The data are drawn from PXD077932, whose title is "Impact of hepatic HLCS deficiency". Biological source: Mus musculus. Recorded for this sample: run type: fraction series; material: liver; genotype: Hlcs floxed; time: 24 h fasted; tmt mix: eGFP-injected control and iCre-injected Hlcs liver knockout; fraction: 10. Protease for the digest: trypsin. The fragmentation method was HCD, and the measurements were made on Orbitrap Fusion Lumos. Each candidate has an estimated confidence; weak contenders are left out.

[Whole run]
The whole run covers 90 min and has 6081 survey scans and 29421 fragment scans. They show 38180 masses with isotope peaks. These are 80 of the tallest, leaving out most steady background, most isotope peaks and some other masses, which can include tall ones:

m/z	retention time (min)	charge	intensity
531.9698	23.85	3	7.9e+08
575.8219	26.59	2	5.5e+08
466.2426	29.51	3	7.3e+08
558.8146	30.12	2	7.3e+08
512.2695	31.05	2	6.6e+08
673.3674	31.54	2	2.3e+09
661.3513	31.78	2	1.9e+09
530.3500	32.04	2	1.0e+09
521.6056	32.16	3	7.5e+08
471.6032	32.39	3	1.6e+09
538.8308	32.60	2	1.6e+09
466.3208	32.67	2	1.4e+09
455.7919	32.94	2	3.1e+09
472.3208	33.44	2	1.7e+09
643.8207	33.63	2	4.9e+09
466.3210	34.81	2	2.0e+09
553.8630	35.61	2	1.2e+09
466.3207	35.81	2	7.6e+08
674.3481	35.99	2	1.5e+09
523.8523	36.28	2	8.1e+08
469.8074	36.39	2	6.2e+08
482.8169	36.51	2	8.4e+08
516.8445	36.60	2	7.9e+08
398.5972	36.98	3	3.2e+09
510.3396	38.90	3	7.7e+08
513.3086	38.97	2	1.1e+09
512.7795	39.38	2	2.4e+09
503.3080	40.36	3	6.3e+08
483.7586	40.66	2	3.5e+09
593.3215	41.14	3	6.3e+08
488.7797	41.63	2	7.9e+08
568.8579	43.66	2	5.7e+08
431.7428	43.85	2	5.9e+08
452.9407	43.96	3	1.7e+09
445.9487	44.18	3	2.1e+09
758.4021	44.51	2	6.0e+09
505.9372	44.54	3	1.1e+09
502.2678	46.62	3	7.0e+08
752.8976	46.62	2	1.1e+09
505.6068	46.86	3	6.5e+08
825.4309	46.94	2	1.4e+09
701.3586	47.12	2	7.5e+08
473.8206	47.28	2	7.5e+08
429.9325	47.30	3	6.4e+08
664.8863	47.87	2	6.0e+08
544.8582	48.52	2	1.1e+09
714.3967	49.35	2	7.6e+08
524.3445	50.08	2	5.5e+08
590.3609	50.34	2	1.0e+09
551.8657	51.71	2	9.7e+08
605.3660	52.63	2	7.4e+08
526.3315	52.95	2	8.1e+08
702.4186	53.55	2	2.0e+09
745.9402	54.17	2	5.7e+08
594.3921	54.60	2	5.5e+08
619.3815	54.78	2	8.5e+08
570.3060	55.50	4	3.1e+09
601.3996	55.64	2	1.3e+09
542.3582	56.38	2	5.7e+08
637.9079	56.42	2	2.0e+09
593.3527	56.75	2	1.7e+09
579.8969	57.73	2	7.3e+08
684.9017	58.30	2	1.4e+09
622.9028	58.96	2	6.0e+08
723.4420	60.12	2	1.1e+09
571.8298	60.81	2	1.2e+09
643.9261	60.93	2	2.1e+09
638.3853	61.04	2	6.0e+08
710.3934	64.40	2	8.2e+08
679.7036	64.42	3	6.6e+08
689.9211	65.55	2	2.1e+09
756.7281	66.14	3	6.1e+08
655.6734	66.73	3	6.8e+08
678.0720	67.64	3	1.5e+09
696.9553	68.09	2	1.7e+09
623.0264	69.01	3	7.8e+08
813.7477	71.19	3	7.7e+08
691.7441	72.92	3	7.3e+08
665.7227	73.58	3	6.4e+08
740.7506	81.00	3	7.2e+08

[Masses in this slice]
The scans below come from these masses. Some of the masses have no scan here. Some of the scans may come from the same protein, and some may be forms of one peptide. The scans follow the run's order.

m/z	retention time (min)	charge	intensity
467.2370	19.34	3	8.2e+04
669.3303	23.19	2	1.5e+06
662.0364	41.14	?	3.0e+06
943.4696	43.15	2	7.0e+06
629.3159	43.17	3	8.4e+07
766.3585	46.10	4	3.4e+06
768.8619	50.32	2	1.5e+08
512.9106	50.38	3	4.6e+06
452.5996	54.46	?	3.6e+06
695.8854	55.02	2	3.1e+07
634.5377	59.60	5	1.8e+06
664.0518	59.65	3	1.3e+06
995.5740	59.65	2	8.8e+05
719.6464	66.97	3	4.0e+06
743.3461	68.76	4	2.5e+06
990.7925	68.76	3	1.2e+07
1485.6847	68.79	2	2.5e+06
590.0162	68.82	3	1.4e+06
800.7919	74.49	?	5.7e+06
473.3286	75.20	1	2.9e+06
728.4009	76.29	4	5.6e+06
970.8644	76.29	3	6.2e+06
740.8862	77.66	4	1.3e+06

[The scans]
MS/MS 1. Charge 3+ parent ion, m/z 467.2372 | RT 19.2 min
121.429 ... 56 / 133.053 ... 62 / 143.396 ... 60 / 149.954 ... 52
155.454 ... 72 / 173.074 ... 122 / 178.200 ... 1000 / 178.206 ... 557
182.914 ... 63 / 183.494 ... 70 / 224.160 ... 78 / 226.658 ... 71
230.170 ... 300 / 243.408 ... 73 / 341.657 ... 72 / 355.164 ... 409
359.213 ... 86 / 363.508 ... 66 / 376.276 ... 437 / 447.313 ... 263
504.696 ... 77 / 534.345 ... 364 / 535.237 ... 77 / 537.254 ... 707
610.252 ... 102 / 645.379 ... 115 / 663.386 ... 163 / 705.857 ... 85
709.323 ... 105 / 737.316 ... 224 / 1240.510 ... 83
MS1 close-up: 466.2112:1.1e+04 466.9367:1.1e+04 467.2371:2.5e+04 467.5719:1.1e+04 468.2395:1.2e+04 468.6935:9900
Sequence: no reliable match

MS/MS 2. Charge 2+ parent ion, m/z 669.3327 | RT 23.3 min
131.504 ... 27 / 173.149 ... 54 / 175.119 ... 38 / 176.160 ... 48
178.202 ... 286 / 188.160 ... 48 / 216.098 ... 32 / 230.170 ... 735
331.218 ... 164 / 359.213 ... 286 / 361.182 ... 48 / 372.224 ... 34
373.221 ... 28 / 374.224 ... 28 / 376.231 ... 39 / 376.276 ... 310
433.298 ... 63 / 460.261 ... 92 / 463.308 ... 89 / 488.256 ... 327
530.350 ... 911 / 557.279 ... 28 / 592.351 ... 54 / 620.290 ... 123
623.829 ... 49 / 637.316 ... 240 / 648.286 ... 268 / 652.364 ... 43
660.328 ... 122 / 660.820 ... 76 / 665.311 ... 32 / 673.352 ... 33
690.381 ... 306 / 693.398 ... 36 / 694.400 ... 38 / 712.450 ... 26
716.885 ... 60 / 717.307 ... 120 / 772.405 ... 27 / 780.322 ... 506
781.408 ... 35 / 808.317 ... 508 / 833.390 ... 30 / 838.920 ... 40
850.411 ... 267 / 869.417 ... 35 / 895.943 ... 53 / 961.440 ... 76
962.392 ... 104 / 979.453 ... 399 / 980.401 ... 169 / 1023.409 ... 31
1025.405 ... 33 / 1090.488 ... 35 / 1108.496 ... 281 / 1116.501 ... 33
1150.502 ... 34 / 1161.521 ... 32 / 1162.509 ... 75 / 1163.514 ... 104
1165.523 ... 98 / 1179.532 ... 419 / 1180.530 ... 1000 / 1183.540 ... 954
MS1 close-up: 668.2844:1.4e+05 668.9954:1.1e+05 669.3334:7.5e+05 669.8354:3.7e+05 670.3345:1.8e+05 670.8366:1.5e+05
Sequence: (+229.16)-EEC(+57.02)C(+57.02)PGK(+229.16)
Confidence: 99%
From: Leucine--tRNA ligase, cytoplasmic (Lars1, Q8BMJ2)
Fragment matches: 376.28 -> y1 | 433.30 -> y2 | 530.35 -> y3 | 690.38 -> y4 | 850.41 -> y5 | 979.45 -> y6 | 359.21 -> b1 | 488.26 -> b2 | 648.29 -> b3 | 808.32 -> b4 | 962.39 -> b6 | 673.35 -> y4-NH3 | 833.39 -> y5-NH3 | 961.44 -> y6-H2O | 331.22 -> a1 | 460.26 -> a2 | 620.29 -> a3 | 780.32 -> a4 | 660.33 -> precursor-H2O 2+ | 660.82 -> precursor-NH3 2+ | 230.17 -> tag ion

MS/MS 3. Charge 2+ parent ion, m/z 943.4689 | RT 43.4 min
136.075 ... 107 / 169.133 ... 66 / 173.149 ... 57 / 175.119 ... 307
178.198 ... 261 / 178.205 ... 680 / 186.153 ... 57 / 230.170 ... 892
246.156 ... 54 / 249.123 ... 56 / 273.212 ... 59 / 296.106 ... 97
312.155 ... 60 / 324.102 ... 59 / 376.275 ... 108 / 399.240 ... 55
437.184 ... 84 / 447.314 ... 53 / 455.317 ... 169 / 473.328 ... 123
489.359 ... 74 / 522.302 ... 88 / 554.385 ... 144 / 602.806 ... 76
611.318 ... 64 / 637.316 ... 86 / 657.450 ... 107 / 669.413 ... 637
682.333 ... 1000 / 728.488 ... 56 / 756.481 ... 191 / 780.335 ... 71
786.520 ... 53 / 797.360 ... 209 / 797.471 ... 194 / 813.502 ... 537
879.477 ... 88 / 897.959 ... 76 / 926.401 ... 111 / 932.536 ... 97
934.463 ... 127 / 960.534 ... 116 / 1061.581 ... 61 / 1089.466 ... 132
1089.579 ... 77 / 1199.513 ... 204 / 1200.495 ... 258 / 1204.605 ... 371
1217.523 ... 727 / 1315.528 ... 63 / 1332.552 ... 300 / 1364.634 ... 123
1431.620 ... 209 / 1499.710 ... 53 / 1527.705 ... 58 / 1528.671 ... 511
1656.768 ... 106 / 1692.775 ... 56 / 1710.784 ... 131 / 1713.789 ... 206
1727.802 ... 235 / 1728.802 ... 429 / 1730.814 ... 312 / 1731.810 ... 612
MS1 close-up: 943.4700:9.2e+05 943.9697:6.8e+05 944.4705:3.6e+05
Sequence: K(+229.16)PVDQYEDC(+57.02)YLAR
Confidence: 99%
From: Serotransferrin (Tf, Q921I1)
Fragment matches: 175.12 -> y1 | 246.16 -> y2 | 522.30 -> y4 | 682.33 -> y5 | 797.36 -> y6 | 926.40 -> y7 | 1089.47 -> y8 | 1217.52 -> y9 | 1332.55 -> y10 | 1431.62 -> y11 | 1528.67 -> y12 | 455.32 -> b2 | 554.39 -> b3 | 669.41 -> b4 | 797.47 -> b5 | 960.53 -> b6 | 1089.58 -> b7 | 1204.61 -> b8 | 602.81 -> b8 2+ | 1364.63 -> b9 | 1527.71 -> b10 | 780.34 -> y6-NH3 | 1199.51 -> y9-H2O | 1200.50 -> y9-NH3 | 1315.53 -> y10-NH3 | 932.54 -> a6 | 1061.58 -> a7 | 1499.71 -> a10 | 934.46 -> precursor-H2O 2+ | 296.11 -> internal C(+57.02)Y-CO | 312.16 -> internal PVD | 324.10 -> internal C(+57.02)Y | 437.18 -> internal C(+57.02)YL | 136.08 -> Y immonium | 230.17 -> tag ion

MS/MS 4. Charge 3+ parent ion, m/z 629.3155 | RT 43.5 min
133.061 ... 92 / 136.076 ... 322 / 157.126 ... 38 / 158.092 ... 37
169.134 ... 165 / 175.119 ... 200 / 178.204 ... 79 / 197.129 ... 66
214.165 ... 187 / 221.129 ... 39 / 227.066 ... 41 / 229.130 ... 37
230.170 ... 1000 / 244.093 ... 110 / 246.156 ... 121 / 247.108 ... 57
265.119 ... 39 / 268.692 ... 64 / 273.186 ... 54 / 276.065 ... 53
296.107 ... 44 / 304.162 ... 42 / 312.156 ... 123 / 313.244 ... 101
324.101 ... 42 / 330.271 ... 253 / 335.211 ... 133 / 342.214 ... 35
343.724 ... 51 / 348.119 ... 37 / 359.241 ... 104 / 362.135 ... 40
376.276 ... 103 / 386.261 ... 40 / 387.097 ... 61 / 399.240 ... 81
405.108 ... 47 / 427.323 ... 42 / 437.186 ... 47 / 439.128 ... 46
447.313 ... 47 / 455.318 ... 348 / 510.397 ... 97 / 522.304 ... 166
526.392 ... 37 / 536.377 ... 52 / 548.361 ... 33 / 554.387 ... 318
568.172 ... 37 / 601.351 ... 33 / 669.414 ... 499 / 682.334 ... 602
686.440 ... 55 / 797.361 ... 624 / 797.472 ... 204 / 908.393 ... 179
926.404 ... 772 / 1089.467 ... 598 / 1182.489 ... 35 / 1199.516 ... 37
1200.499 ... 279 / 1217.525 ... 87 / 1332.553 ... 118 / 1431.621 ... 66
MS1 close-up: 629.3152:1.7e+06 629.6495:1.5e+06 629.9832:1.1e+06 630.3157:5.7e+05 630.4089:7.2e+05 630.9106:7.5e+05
The same neutral mass as scan 3, in a different charge state and at about the same time. Shared peaks include scan 3's y4, y5, y6, y7, y8, y9, y10 and y11.
Sequence: K(+229.16)PVDQYEDC(+57.02)YLAR
Confidence: 98%
From: Serotransferrin (Tf, Q921I1)
Fragment matches: 175.12 -> y1 | 246.16 -> y2 | 359.24 -> y3 | 522.30 -> y4 | 682.33 -> y5 | 797.36 -> y6 | 926.40 -> y7 | 1089.47 -> y8 | 1217.53 -> y9 | 1332.55 -> y10 | 1431.62 -> y11 | 455.32 -> b2 | 554.39 -> b3 | 669.41 -> b4 | 335.21 -> b4 2+ | 797.47 -> b5 | 399.24 -> b5 2+ | 158.09 -> y1-NH3 | 229.13 -> y2-NH3 | 342.21 -> y3-NH3 | 908.39 -> y7-H2O | 1199.52 -> y9-H2O | 1200.50 -> y9-NH3 | 536.38 -> b3-H2O | 268.69 -> b3-H2O 2+ | 330.27 -> a1 | 427.32 -> a2 | 526.39 -> a3 | 169.13 -> internal PV-CO | 197.13 -> internal PV | 244.09 -> internal DQ | 276.07 -> internal DC(+57.02) | 296.11 -> internal C(+57.02)Y-CO | 312.16 -> internal PVD | 324.10 -> internal C(+57.02)Y | 387.10 -> internal EDC(+57.02)-H2O | 405.11 -> internal EDC(+57.02) | 437.19 -> internal C(+57.02)YL | 439.13 -> internal DC(+57.02)Y | 568.17 -> internal YEDC(+57.02) | 136.08 -> Y immonium | 230.17 -> tag ion

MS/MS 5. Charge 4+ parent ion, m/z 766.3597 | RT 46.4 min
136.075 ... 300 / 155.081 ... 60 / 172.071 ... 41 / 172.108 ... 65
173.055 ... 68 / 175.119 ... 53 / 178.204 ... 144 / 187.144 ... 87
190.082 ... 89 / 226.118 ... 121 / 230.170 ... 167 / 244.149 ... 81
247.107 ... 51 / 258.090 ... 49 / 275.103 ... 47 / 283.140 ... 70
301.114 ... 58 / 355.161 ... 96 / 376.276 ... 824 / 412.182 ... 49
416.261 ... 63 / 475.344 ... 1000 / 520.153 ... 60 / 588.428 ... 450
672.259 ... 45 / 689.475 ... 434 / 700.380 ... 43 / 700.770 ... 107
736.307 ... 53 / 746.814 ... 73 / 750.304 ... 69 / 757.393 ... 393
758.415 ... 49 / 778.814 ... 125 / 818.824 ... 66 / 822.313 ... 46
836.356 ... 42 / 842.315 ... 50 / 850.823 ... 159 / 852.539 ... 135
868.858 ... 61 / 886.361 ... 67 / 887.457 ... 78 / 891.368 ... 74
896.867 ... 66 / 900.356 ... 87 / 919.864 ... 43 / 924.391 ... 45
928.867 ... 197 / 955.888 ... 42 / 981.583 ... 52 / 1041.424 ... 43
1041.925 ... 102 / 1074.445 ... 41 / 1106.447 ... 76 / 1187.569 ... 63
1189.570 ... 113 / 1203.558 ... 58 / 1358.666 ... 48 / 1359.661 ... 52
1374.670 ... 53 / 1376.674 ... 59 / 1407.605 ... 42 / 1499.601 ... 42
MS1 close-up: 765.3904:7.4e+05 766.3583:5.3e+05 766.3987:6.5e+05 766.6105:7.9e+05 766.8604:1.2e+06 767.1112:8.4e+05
Sequence: DGQPC(+57.02)M(+15.99)DHDRQTGEGVGPQEYTLVK(+229.16)
Confidence: 95%
From: Leucine--tRNA ligase, cytoplasmic (Lars1, Q8BMJ2)
Fragment matches: 376.28 -> y1 | 475.34 -> y2 | 588.43 -> y3 | 689.48 -> y4 | 852.54 -> y5 | 981.58 -> y6 | 173.06 -> b2 | 301.11 -> b3 | 822.31 -> b14 2+ | 850.82 -> b15 2+ | 900.36 -> b16 2+ | 928.87 -> b17 2+ | 1041.42 -> b19 2+ | 842.32 -> b15-NH3 2+ | 919.86 -> b17-H2O 2+ | 155.08 -> internal GP | 226.12 -> internal QP | 258.09 -> internal PC(+57.02) | 283.14 -> internal GQP | 355.16 -> internal PQE | 412.18 -> internal GPQE | 520.15 -> internal PC(+57.02)M(+15.99)D | 136.08 -> Y immonium | 230.17 -> tag ion | 1041.93 -> b19 2+ iso1

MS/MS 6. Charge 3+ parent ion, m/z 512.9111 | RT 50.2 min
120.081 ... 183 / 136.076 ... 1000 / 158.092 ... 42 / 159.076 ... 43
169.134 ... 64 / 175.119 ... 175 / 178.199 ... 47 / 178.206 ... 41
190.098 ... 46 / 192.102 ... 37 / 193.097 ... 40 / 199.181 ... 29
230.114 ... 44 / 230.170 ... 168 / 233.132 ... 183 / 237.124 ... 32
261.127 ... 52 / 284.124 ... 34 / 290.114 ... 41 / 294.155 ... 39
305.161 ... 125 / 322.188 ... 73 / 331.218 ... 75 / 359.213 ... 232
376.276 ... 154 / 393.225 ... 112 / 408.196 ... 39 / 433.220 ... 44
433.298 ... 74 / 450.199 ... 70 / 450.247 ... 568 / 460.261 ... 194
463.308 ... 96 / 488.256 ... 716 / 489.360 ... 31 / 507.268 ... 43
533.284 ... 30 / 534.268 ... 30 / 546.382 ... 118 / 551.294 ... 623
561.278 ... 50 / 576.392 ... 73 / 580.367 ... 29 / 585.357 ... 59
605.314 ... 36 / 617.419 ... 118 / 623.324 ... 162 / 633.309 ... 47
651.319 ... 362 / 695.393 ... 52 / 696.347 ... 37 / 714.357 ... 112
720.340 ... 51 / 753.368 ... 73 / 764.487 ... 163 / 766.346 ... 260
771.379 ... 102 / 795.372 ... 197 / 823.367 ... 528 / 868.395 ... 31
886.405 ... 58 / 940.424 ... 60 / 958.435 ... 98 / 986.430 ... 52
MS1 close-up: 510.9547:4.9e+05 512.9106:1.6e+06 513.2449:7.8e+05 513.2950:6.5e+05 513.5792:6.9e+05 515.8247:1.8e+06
Sequence: (+229.16)-EEYN(+0.98)GYTGAFR
Confidence: 99%
From: Serotransferrin (Tf, Q921I1)
Fragment matches: 175.12 -> y1 | 322.19 -> y2 | 393.23 -> y3 | 450.25 -> y4 | 551.29 -> y5 | 714.36 -> y6 | 771.38 -> y7 | 886.41 -> y8 | 359.21 -> b1 | 488.26 -> b2 | 651.32 -> b3 | 766.35 -> b4 | 823.37 -> b5 | 986.43 -> b6 | 158.09 -> y1-NH3 | 305.16 -> y2-NH3 | 433.22 -> y4-NH3 | 533.28 -> y5-H2O | 534.27 -> y5-NH3 | 696.35 -> y6-H2O | 753.37 -> y7-H2O | 868.40 -> y8-H2O | 633.31 -> b3-H2O | 331.22 -> a1 | 460.26 -> a2 | 623.32 -> a3 | 795.37 -> a5 | 958.44 -> a6 | 159.08 -> internal TG | 230.11 -> internal TGA | 120.08 -> F immonium | 136.08 -> Y immonium | 230.17 -> tag ion

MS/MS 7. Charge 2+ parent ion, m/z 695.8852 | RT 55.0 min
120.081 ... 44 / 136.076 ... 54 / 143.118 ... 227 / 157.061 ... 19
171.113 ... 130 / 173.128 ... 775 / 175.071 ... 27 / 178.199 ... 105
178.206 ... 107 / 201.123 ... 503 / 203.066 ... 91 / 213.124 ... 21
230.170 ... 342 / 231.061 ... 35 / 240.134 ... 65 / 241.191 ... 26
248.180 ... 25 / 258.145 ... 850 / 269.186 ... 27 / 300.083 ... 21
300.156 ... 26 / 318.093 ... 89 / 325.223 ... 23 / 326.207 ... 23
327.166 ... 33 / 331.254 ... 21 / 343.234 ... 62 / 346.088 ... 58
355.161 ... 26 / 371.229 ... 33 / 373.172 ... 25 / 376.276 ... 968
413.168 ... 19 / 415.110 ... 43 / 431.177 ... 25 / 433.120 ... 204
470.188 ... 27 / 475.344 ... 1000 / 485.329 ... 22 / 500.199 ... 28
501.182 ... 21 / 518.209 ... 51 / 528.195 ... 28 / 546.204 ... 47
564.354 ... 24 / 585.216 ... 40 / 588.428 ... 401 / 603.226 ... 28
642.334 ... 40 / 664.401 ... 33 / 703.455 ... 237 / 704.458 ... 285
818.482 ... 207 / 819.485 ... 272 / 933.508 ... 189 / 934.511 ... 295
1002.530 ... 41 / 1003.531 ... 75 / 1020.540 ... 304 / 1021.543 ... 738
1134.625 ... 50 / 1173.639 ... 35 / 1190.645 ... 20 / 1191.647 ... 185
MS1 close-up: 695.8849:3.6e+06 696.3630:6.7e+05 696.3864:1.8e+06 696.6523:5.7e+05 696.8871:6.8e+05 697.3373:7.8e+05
Sequence: SLGLSDDDIVK(+229.16)
Confidence: 99%
From: Leucine--tRNA ligase, cytoplasmic (Lars1, Q8BMJ2)
Fragment matches: 376.28 -> y1 | 475.34 -> y2 | 588.43 -> y3 | 703.46 -> y4 | 818.48 -> y5 | 933.51 -> y6 | 1020.54 -> y7 | 1190.65 -> y9 | 201.12 -> b2 | 258.15 -> b3 | 371.23 -> b4 | 1002.53 -> y7-H2O | 240.13 -> b3-H2O | 173.13 -> a2 | 343.23 -> a4 | 143.12 -> internal LG-CO | 171.11 -> internal LG | 175.07 -> internal SD-CO | 203.07 -> internal SD | 231.06 -> internal DD | 300.08 -> internal SDD-H2O | 318.09 -> internal SDD | 346.09 -> internal DDD | 373.17 -> internal GLSD | 431.18 -> internal LSDD | 433.12 -> internal SDDD | 230.17 -> tag ion

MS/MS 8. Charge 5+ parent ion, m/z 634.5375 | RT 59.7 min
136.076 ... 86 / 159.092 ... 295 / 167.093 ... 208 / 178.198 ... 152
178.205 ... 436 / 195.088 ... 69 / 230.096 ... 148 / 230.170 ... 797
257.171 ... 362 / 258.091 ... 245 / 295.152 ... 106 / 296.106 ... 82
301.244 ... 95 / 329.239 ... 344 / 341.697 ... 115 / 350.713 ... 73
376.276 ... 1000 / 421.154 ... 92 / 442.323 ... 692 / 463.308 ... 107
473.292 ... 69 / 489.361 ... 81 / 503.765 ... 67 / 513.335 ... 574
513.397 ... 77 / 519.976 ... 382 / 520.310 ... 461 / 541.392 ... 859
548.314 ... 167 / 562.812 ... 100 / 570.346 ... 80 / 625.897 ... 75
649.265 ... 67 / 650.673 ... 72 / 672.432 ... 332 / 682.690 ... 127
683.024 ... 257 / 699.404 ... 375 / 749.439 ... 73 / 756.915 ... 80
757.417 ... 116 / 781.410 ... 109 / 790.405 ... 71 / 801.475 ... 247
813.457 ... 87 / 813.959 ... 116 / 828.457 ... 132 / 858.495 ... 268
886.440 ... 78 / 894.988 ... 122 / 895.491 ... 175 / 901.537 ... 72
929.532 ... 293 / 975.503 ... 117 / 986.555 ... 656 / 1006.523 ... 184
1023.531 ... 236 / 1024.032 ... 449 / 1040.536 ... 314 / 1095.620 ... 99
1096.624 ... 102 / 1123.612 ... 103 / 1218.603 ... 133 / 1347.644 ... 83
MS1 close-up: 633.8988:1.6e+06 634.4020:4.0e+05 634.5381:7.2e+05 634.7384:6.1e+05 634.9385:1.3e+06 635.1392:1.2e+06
Sequence: (+229.16)-VLVMEGAGHPC(+57.02)YLDK(+229.16)PDEWHK(+229.16)
Confidence: 99%
From: Putative protein-lysine deacylase ABHD14B (Abhd14b, Q8VCR7)
Fragment matches: 376.28 -> y1 | 513.34 -> y2 | 257.17 -> y2 2+ | 828.46 -> y4 | 1040.54 -> y6 | 756.92 -> y8 2+ | 813.46 -> y9 2+ | 894.99 -> y10 2+ | 1023.53 -> y12 2+ | 682.69 -> y12 3+ | 329.24 -> b1 | 442.32 -> b2 | 541.39 -> b3 | 672.43 -> b4 | 801.48 -> b5 | 858.50 -> b6 | 929.53 -> b7 | 986.56 -> b8 | 1123.61 -> b9 | 886.44 -> b14 2+ | 341.70 -> y3-NH3 2+ | 301.24 -> a1 | 513.40 -> a3 | 901.54 -> a7 | 1095.62 -> a9 | 167.09 -> internal GH-CO | 195.09 -> internal GH | 230.10 -> internal PC(+57.02)-CO | 258.09 -> internal PC(+57.02) | 421.15 -> internal PC(+57.02)Y | 473.29 -> internal DK(+229.16) | 570.35 -> internal DK(+229.16)P | 649.27 -> internal PC(+57.02)YLD | 749.44 -> internal YLDK(+229.16) | 1006.52 -> internal PC(+57.02)YLDK(+229.16) | 136.08 -> Y immonium | 159.09 -> W immonium | 230.17 -> tag ion | 683.02 -> y12 3+ iso1 | 757.42 -> y8 2+ iso1 | 813.96 -> y9 2+ iso1 | 895.49 -> y10 2+ iso1 | 1024.03 -> y12 2+ iso1 | 1096.62 -> a9 iso1

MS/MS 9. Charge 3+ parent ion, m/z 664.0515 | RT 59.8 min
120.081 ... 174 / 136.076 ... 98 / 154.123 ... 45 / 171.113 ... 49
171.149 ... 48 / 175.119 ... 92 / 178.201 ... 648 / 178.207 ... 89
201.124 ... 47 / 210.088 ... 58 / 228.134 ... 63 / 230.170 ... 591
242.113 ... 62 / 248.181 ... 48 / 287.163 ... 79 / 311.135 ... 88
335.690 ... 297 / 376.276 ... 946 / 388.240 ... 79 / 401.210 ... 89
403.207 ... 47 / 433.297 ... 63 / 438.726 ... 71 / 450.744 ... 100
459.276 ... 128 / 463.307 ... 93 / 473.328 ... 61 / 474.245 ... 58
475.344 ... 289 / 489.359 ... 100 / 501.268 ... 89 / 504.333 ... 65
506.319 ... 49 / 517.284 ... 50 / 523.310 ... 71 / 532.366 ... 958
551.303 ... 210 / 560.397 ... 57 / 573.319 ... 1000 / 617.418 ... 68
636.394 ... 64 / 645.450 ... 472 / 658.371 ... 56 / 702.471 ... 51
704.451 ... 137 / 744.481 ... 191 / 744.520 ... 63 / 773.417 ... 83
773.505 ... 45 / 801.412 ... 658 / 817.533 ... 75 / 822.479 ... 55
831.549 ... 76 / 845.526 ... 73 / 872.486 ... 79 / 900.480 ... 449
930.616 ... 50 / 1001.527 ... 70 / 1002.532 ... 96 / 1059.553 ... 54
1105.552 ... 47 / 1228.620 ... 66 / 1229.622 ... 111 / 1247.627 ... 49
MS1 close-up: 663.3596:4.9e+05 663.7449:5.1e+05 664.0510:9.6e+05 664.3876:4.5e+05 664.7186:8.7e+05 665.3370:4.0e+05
Sequence: (+229.16)-TQNPMVTGTSVLGVK(+229.16)
Confidence: 99%
From: Proteasome subunit beta type-4 (Psmb4, P99026)
Fragment matches: 376.28 -> y1 | 475.34 -> y2 | 532.37 -> y3 | 645.45 -> y4 | 744.52 -> y5 | 831.55 -> y6 | 459.28 -> b2 | 573.32 -> b3 | 801.41 -> b5 | 900.48 -> b6 | 1001.53 -> b7 | 1228.62 -> b10-H2O | 773.42 -> a5 | 872.49 -> a6 | 658.37 -> precursor-NH3 3+ | 171.11 -> internal LG | 201.12 -> internal VT | 230.17 -> tag ion

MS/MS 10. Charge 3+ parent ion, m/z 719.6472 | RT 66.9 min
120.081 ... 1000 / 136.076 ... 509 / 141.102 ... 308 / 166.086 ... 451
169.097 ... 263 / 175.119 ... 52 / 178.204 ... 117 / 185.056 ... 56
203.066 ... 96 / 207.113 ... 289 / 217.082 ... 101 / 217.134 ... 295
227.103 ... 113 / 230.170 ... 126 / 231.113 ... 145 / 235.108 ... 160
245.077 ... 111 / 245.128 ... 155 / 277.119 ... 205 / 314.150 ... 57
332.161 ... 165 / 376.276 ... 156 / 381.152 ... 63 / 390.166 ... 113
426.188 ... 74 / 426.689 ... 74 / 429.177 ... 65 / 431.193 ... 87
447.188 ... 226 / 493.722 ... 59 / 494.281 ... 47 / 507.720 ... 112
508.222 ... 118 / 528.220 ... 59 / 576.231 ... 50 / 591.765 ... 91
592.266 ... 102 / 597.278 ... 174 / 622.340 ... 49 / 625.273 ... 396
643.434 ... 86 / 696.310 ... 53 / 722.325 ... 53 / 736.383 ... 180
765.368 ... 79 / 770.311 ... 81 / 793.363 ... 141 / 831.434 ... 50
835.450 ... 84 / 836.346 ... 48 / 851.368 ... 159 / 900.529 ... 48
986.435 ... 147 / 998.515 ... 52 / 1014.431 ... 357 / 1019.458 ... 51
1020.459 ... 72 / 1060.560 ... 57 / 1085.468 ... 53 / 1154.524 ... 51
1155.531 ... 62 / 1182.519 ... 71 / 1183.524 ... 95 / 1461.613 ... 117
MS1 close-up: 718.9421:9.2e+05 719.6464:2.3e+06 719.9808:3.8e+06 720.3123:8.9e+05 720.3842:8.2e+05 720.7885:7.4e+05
Sequence: none found

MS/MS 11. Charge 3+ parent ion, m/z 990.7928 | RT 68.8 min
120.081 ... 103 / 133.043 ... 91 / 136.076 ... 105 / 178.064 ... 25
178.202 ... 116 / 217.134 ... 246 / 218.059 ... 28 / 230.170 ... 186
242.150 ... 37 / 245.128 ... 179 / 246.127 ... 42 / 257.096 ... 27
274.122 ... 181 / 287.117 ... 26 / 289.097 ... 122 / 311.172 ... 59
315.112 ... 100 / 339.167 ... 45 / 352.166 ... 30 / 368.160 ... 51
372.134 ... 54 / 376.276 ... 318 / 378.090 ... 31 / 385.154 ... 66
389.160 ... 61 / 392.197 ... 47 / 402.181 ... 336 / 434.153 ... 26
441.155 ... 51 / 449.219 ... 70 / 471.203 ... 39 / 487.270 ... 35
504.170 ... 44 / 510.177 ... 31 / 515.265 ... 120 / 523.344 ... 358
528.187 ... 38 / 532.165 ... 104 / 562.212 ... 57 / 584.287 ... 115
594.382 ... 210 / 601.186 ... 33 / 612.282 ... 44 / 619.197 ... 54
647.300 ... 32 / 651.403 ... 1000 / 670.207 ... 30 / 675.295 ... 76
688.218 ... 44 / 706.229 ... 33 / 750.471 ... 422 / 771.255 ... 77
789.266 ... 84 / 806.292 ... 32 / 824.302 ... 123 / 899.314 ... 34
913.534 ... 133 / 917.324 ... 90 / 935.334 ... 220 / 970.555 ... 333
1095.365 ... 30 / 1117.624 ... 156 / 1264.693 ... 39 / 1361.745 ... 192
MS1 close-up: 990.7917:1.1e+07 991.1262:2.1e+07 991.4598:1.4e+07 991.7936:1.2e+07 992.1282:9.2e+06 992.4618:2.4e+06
Sequence: LC(+57.02)QLC(+57.02)PGC(+57.02)GC(+57.02)SSTQPFFGYVGAFK(+229.16)
Confidence: 99%
From: Serotransferrin (Tf, Q921I1)
Fragment matches: 376.28 -> y1 | 523.34 -> y2 | 594.38 -> y3 | 651.40 -> y4 | 750.47 -> y5 | 913.53 -> y6 | 970.56 -> y7 | 1117.62 -> y8 | 1264.69 -> y9 | 1361.75 -> y10 | 274.12 -> b2 | 402.18 -> b3 | 515.27 -> b4 | 675.30 -> b5 | 385.15 -> b3-NH3 | 246.13 -> a2 | 487.27 -> a4 | 647.30 -> a5 | 217.13 -> internal PF-CO | 218.06 -> internal GC(+57.02) | 242.15 -> internal QL | 245.13 -> internal PF | 289.10 -> internal C(+57.02)Q | 315.11 -> internal C(+57.02)PG | 352.17 -> internal FFG | 368.16 -> internal FGY | 372.13 -> internal PGC(+57.02)G | 378.09 -> internal C(+57.02)GC(+57.02) | 392.20 -> internal PFF | 449.22 -> internal PFFG | 532.17 -> internal PGC(+57.02)GC(+57.02) | 562.21 -> internal C(+57.02)QLC(+57.02) | 612.28 -> internal PFFGY | 619.20 -> internal PGC(+57.02)GC(+57.02)S | 120.08 -> F immonium | 133.04 -> C(cam) immonium | 136.08 -> Y immonium | 230.17 -> tag ion

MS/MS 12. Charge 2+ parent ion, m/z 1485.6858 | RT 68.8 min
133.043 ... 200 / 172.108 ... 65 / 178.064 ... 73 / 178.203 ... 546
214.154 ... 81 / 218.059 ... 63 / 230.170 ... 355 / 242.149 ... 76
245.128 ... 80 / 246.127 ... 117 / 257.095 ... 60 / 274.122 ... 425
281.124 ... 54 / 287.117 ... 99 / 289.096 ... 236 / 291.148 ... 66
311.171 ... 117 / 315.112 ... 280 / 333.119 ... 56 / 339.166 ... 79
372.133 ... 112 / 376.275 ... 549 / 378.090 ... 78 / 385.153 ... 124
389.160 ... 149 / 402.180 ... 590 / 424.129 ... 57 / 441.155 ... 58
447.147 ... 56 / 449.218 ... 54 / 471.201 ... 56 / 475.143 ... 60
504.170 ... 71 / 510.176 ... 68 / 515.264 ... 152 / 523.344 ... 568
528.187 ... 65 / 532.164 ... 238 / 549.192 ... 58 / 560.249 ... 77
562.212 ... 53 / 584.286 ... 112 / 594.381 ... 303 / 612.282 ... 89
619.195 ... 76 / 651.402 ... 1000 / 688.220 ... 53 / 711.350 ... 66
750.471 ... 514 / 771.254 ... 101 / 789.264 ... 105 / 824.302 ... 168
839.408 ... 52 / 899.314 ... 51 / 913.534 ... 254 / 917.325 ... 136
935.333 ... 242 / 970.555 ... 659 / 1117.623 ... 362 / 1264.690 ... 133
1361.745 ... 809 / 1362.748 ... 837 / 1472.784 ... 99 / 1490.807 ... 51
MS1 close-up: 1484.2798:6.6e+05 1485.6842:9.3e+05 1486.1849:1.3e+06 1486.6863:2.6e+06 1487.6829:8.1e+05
Same neutral mass as scan 11, at another charge and at about the same time. Recurring here: that scan's y3, y4, y5, y6, y7, y8, y9 and y10.
Sequence: LC(+57.02)QLC(+57.02)PGC(+57.02)GC(+57.02)SSTQPFFGYVGAFK(+229.16)
Confidence: 99%
From: Serotransferrin (Tf, Q921I1)
Fragment matches: 376.28 -> y1 | 523.34 -> y2 | 594.38 -> y3 | 651.40 -> y4 | 750.47 -> y5 | 913.53 -> y6 | 970.56 -> y7 | 1117.62 -> y8 | 1264.69 -> y9 | 1361.75 -> y10 | 274.12 -> b2 | 402.18 -> b3 | 515.26 -> b4 | 1472.78 -> y11-NH3 | 385.15 -> b3-NH3 | 246.13 -> a2 | 214.15 -> internal QL-CO | 218.06 -> internal GC(+57.02) | 242.15 -> internal QL | 245.13 -> internal PF | 289.10 -> internal C(+57.02)Q | 315.11 -> internal C(+57.02)PG | 372.13 -> internal PGC(+57.02)G | 378.09 -> internal C(+57.02)GC(+57.02) | 449.22 -> internal PFFG | 475.14 -> internal C(+57.02)PGC(+57.02) | 532.16 -> internal PGC(+57.02)GC(+57.02) | 562.21 -> internal C(+57.02)QLC(+57.02) | 612.28 -> internal PFFGY | 619.20 -> internal PGC(+57.02)GC(+57.02)S | 711.35 -> internal PFFGYV | 133.04 -> C(cam) immonium | 230.17 -> tag ion | 1362.75 -> y10 iso1

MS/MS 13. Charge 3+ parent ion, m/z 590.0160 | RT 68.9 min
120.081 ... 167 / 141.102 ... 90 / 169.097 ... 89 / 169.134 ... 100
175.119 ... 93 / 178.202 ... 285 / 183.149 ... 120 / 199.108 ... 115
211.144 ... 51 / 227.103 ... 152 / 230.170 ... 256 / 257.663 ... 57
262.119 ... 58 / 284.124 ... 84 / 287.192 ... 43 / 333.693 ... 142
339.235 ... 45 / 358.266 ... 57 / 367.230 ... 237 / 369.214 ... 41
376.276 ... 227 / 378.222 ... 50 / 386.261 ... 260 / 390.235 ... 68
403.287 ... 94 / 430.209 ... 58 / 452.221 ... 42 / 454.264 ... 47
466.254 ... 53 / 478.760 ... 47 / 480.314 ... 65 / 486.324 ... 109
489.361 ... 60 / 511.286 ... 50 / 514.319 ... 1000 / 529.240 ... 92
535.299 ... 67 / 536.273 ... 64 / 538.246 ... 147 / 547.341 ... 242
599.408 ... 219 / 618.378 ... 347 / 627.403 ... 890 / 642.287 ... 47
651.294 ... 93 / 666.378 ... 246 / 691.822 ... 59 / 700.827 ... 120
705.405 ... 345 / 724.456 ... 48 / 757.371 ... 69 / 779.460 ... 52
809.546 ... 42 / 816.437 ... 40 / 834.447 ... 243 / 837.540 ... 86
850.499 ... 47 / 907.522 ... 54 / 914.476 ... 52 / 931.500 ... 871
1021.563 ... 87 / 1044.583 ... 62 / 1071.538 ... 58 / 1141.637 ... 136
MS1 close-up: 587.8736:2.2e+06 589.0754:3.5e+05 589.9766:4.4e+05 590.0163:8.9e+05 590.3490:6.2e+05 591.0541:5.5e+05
Sequence: (+229.16)-GVQIPLPEGINFVR
Confidence: 99%
From: Phospholipid transfer protein (Pltp, P55065)
Fragment matches: 175.12 -> y1 | 535.30 -> y4 | 705.41 -> y6 | 834.45 -> y7 | 931.50 -> y8 | 466.25 -> y8 2+ | 1044.58 -> y9 | 1141.64 -> y10 | 287.19 -> b1 | 386.26 -> b2 | 514.32 -> b3 | 627.40 -> b4 | 724.46 -> b5 | 837.54 -> b6 | 816.44 -> y7-H2O | 914.48 -> y8-NH3 | 358.27 -> a2 | 486.32 -> a3 | 599.41 -> a4 | 809.55 -> a6 | 183.15 -> internal IP-CO | 199.11 -> internal PE-CO | 211.14 -> internal IP | 227.10 -> internal PE | 262.12 -> internal NF | 284.12 -> internal PEG | 120.08 -> F immonium | 230.17 -> tag ion

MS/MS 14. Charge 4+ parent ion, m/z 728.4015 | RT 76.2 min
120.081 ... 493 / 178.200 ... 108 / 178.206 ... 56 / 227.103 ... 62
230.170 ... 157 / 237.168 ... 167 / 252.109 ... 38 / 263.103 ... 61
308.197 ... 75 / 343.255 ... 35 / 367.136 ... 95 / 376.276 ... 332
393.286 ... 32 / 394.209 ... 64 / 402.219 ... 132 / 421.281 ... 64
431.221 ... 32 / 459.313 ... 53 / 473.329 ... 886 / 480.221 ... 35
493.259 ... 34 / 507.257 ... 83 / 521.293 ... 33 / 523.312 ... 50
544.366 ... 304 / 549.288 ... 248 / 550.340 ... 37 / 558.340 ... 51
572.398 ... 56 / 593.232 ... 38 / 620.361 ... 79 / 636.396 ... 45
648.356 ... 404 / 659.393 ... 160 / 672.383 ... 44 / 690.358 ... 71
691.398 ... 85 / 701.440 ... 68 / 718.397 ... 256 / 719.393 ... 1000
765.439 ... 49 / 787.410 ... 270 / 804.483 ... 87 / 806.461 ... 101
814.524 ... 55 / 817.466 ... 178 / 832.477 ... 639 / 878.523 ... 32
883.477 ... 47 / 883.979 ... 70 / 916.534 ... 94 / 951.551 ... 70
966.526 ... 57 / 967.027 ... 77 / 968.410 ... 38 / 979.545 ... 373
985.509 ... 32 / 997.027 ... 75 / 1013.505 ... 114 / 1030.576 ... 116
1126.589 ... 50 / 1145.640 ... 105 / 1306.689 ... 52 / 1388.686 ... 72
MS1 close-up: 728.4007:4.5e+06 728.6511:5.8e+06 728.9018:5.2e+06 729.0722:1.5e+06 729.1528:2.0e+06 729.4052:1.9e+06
Sequence: (+229.16)-GDFVALFPPLIHNDPEIFDAPK(+229.16)
Confidence: 99%
From: Cytochrome P450 7B1 (Cyp7b1, Q60991)
Fragment matches: 376.28 -> y1 | 473.33 -> y2 | 237.17 -> y2 2+ | 544.37 -> y3 | 659.39 -> y4 | 806.46 -> y5 | 1145.64 -> y8 | 966.53 -> y15 2+ | 402.22 -> b2 | 549.29 -> b3 | 648.36 -> b4 | 719.39 -> b5 | 832.48 -> b6 | 979.55 -> b7 | 883.48 -> b14 2+ | 1030.58 -> y7-H2O | 521.29 -> a3 | 620.36 -> a4 | 691.40 -> a5 | 804.48 -> a6 | 951.55 -> a7 | 227.10 -> internal PE | 252.11 -> internal HN | 263.10 -> internal DF | 308.20 -> internal PPL | 367.14 -> internal HND | 421.28 -> internal PPLI | 480.22 -> internal IHND | 558.34 -> internal PPLIH | 672.38 -> internal PPLIHN | 690.36 -> internal PLIHND | 120.08 -> F immonium | 230.17 -> tag ion | 883.98 -> b14 2+ iso1 | 967.03 -> y15 2+ iso1
Probable co-eluting peptide: (+229.16)-LPYDVVNFEIELM(+15.99)K(+229.16), charge 3, m/z 728.74; its peaks: 523.31 -> y2 | 636.40 -> y3 | 718.40 -> b4 | 765.44 -> y4 | 817.47 -> b5 | 878.52 -> y5 | 916.53 -> b6 | 1306.69 -> b9

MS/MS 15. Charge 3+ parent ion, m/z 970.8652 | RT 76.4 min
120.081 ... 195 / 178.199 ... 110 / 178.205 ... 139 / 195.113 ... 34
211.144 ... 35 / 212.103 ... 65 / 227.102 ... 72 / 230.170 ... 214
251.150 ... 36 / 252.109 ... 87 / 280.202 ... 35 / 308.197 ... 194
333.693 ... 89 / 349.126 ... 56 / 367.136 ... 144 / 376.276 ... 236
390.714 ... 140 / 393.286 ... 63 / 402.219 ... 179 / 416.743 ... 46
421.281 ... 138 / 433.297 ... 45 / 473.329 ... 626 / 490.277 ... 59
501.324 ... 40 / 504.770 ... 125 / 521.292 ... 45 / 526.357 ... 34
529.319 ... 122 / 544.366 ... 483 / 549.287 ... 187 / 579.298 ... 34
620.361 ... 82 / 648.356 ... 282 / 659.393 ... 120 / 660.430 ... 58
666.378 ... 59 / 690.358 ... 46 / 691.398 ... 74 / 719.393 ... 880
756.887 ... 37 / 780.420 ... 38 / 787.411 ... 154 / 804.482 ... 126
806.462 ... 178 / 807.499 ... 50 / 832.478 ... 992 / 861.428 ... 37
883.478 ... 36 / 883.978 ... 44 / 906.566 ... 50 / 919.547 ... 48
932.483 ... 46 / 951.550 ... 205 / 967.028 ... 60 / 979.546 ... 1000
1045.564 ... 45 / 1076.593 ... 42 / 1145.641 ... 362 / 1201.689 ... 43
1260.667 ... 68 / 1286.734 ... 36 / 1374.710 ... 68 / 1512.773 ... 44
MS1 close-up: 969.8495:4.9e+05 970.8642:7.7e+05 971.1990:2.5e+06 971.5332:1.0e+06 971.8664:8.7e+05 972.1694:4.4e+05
The same neutral mass as scan 14, in a different charge state and at about the same time. The peaks in common include that scan's b7, b14 2+, y1, y2, y3, y4, y5 and y8.
Sequence: (+229.16)-GDFVALFPPLIHNDPEIFDAPK(+229.16)
Confidence: 99%
From: Cytochrome P450 7B1 (Cyp7b1, Q60991)
Fragment matches: 376.28 -> y1 | 473.33 -> y2 | 544.37 -> y3 | 659.39 -> y4 | 806.46 -> y5 | 919.55 -> y6 | 1145.64 -> y8 | 1260.67 -> y9 | 1374.71 -> y10 | 402.22 -> b2 | 549.29 -> b3 | 648.36 -> b4 | 719.39 -> b5 | 832.48 -> b6 | 979.55 -> b7 | 1076.59 -> b8 | 1286.73 -> b10 | 883.48 -> b14 2+ | 526.36 -> y3-H2O | 521.29 -> a3 | 620.36 -> a4 | 691.40 -> a5 | 804.48 -> a6 | 951.55 -> a7 | 195.11 -> internal PP | 211.14 -> internal PL | 227.10 -> internal PE | 251.15 -> internal IH | 252.11 -> internal HN | 308.20 -> internal PPL | 367.14 -> internal HND | 421.28 -> internal PPLI | 690.36 -> internal PLIHND | 120.08 -> F immonium | 230.17 -> tag ion | 883.98 -> b14 2+ iso1

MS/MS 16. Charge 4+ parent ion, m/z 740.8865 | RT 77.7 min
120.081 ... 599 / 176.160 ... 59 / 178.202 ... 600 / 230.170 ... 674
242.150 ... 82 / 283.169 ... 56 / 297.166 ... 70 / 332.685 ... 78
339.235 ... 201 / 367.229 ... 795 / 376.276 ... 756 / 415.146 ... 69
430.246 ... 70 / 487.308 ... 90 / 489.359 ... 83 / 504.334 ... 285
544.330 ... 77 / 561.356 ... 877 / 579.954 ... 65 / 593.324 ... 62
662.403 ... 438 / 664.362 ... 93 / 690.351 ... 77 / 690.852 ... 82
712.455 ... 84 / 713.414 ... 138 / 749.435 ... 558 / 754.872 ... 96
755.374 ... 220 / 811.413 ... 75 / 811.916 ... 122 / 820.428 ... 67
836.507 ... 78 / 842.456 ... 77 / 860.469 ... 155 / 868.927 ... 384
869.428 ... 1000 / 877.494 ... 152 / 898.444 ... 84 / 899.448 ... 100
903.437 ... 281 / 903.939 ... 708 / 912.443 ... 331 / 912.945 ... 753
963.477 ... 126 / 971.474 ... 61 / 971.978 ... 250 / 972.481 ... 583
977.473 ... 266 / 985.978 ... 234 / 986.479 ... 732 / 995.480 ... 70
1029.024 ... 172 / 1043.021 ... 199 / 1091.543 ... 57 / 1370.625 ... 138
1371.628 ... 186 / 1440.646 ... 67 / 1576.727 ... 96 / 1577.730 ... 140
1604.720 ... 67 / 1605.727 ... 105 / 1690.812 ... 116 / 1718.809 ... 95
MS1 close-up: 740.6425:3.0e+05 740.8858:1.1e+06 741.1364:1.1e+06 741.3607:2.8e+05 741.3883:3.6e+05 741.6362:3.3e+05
Sequence: (+229.16)-HPEAMEALRDEIDSFLQSTGQK(+229.16)
Confidence: 99%
From: Cytochrome P450 7B1 (Cyp7b1, Q60991)
Fragment matches: 376.28 -> y1 | 504.33 -> y2 | 561.36 -> y3 | 662.40 -> y4 | 749.44 -> y5 | 877.49 -> y6 | 367.23 -> b1 | 593.32 -> b3 | 297.17 -> b3 2+ | 664.36 -> b4 | 332.69 -> b4 2+ | 995.48 -> b7 | 690.35 -> b10 2+ | 754.87 -> b11 2+ | 811.41 -> b12 2+ | 868.93 -> b13 2+ | 912.44 -> b14 2+ | 985.98 -> b15 2+ | 487.31 -> y2-NH3 | 544.33 -> y3-NH3 | 860.47 -> y6-NH3 | 430.25 -> y6-H2O 2+ | 977.47 -> b7-H2O | 903.44 -> b14-H2O 2+ | 339.24 -> a1 | 242.15 -> internal LQ | 120.08 -> F immonium | 230.17 -> tag ion | 690.85 -> b10 2+ iso1 | 811.92 -> b12 2+ iso1

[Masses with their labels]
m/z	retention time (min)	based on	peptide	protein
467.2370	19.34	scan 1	no label	-
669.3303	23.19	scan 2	(+229.16)-EEC(+57.02)C(+57.02)PGK(+229.16)	Lars1
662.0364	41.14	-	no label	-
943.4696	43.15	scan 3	K(+229.16)PVDQYEDC(+57.02)YLAR	Tf
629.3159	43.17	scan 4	K(+229.16)PVDQYEDC(+57.02)YLAR	Tf
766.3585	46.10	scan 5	DGQPC(+57.02)M(+15.99)DHDRQTGEGVGPQEYTLVK(+229.16)	Lars1
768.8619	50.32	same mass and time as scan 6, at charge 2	(+229.16)-EEYN(+0.98)GYTGAFR	Tf
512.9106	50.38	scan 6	(+229.16)-EEYN(+0.98)GYTGAFR	Tf
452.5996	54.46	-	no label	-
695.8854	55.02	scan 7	SLGLSDDDIVK(+229.16)	Lars1
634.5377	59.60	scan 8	(+229.16)-VLVMEGAGHPC(+57.02)YLDK(+229.16)PDEWHK(+229.16)	Abhd14b
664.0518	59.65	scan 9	(+229.16)-TQNPMVTGTSVLGVK(+229.16)	Psmb4
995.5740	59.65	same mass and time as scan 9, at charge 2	(+229.16)-TQNPMVTGTSVLGVK(+229.16)	Psmb4
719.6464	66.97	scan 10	no label	-
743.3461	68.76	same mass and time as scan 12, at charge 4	LC(+57.02)QLC(+57.02)PGC(+57.02)GC(+57.02)SSTQPFFGYVGAFK(+229.16)	Tf
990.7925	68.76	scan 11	LC(+57.02)QLC(+57.02)PGC(+57.02)GC(+57.02)SSTQPFFGYVGAFK(+229.16)	Tf
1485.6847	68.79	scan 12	LC(+57.02)QLC(+57.02)PGC(+57.02)GC(+57.02)SSTQPFFGYVGAFK(+229.16)	Tf
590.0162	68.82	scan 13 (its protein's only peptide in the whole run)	(+229.16)-GVQIPLPEGINFVR	Pltp (rests on one peptide)
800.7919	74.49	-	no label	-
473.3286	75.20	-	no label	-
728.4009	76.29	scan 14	(+229.16)-GDFVALFPPLIHNDPEIFDAPK(+229.16)	Cyp7b1
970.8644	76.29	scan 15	(+229.16)-GDFVALFPPLIHNDPEIFDAPK(+229.16)	Cyp7b1
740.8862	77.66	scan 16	(+229.16)-HPEAMEALRDEIDSFLQSTGQK(+229.16)	Cyp7b1

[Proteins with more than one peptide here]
- Scans 2, 5 and 7: 3 peptides of Leucine--tRNA ligase, cytoplasmic (Lars1, Q8BMJ2). These scans cover residues 165-175, 246-270 and 1052-1058 of its 1178 residues.
- Scans 3, 4, 6, 11 and 12: 3 peptides of Serotransferrin (Tf, Q921I1). These scans cover residues 189-212, 252-264 and 532-542 of its 697 residues.
- Scans 14, 15 and 16: 2 peptides of Cytochrome P450 7B1 (Cyp7b1, Q60991). These scans cover residues 309-330 and 388-409 of its 507 residues.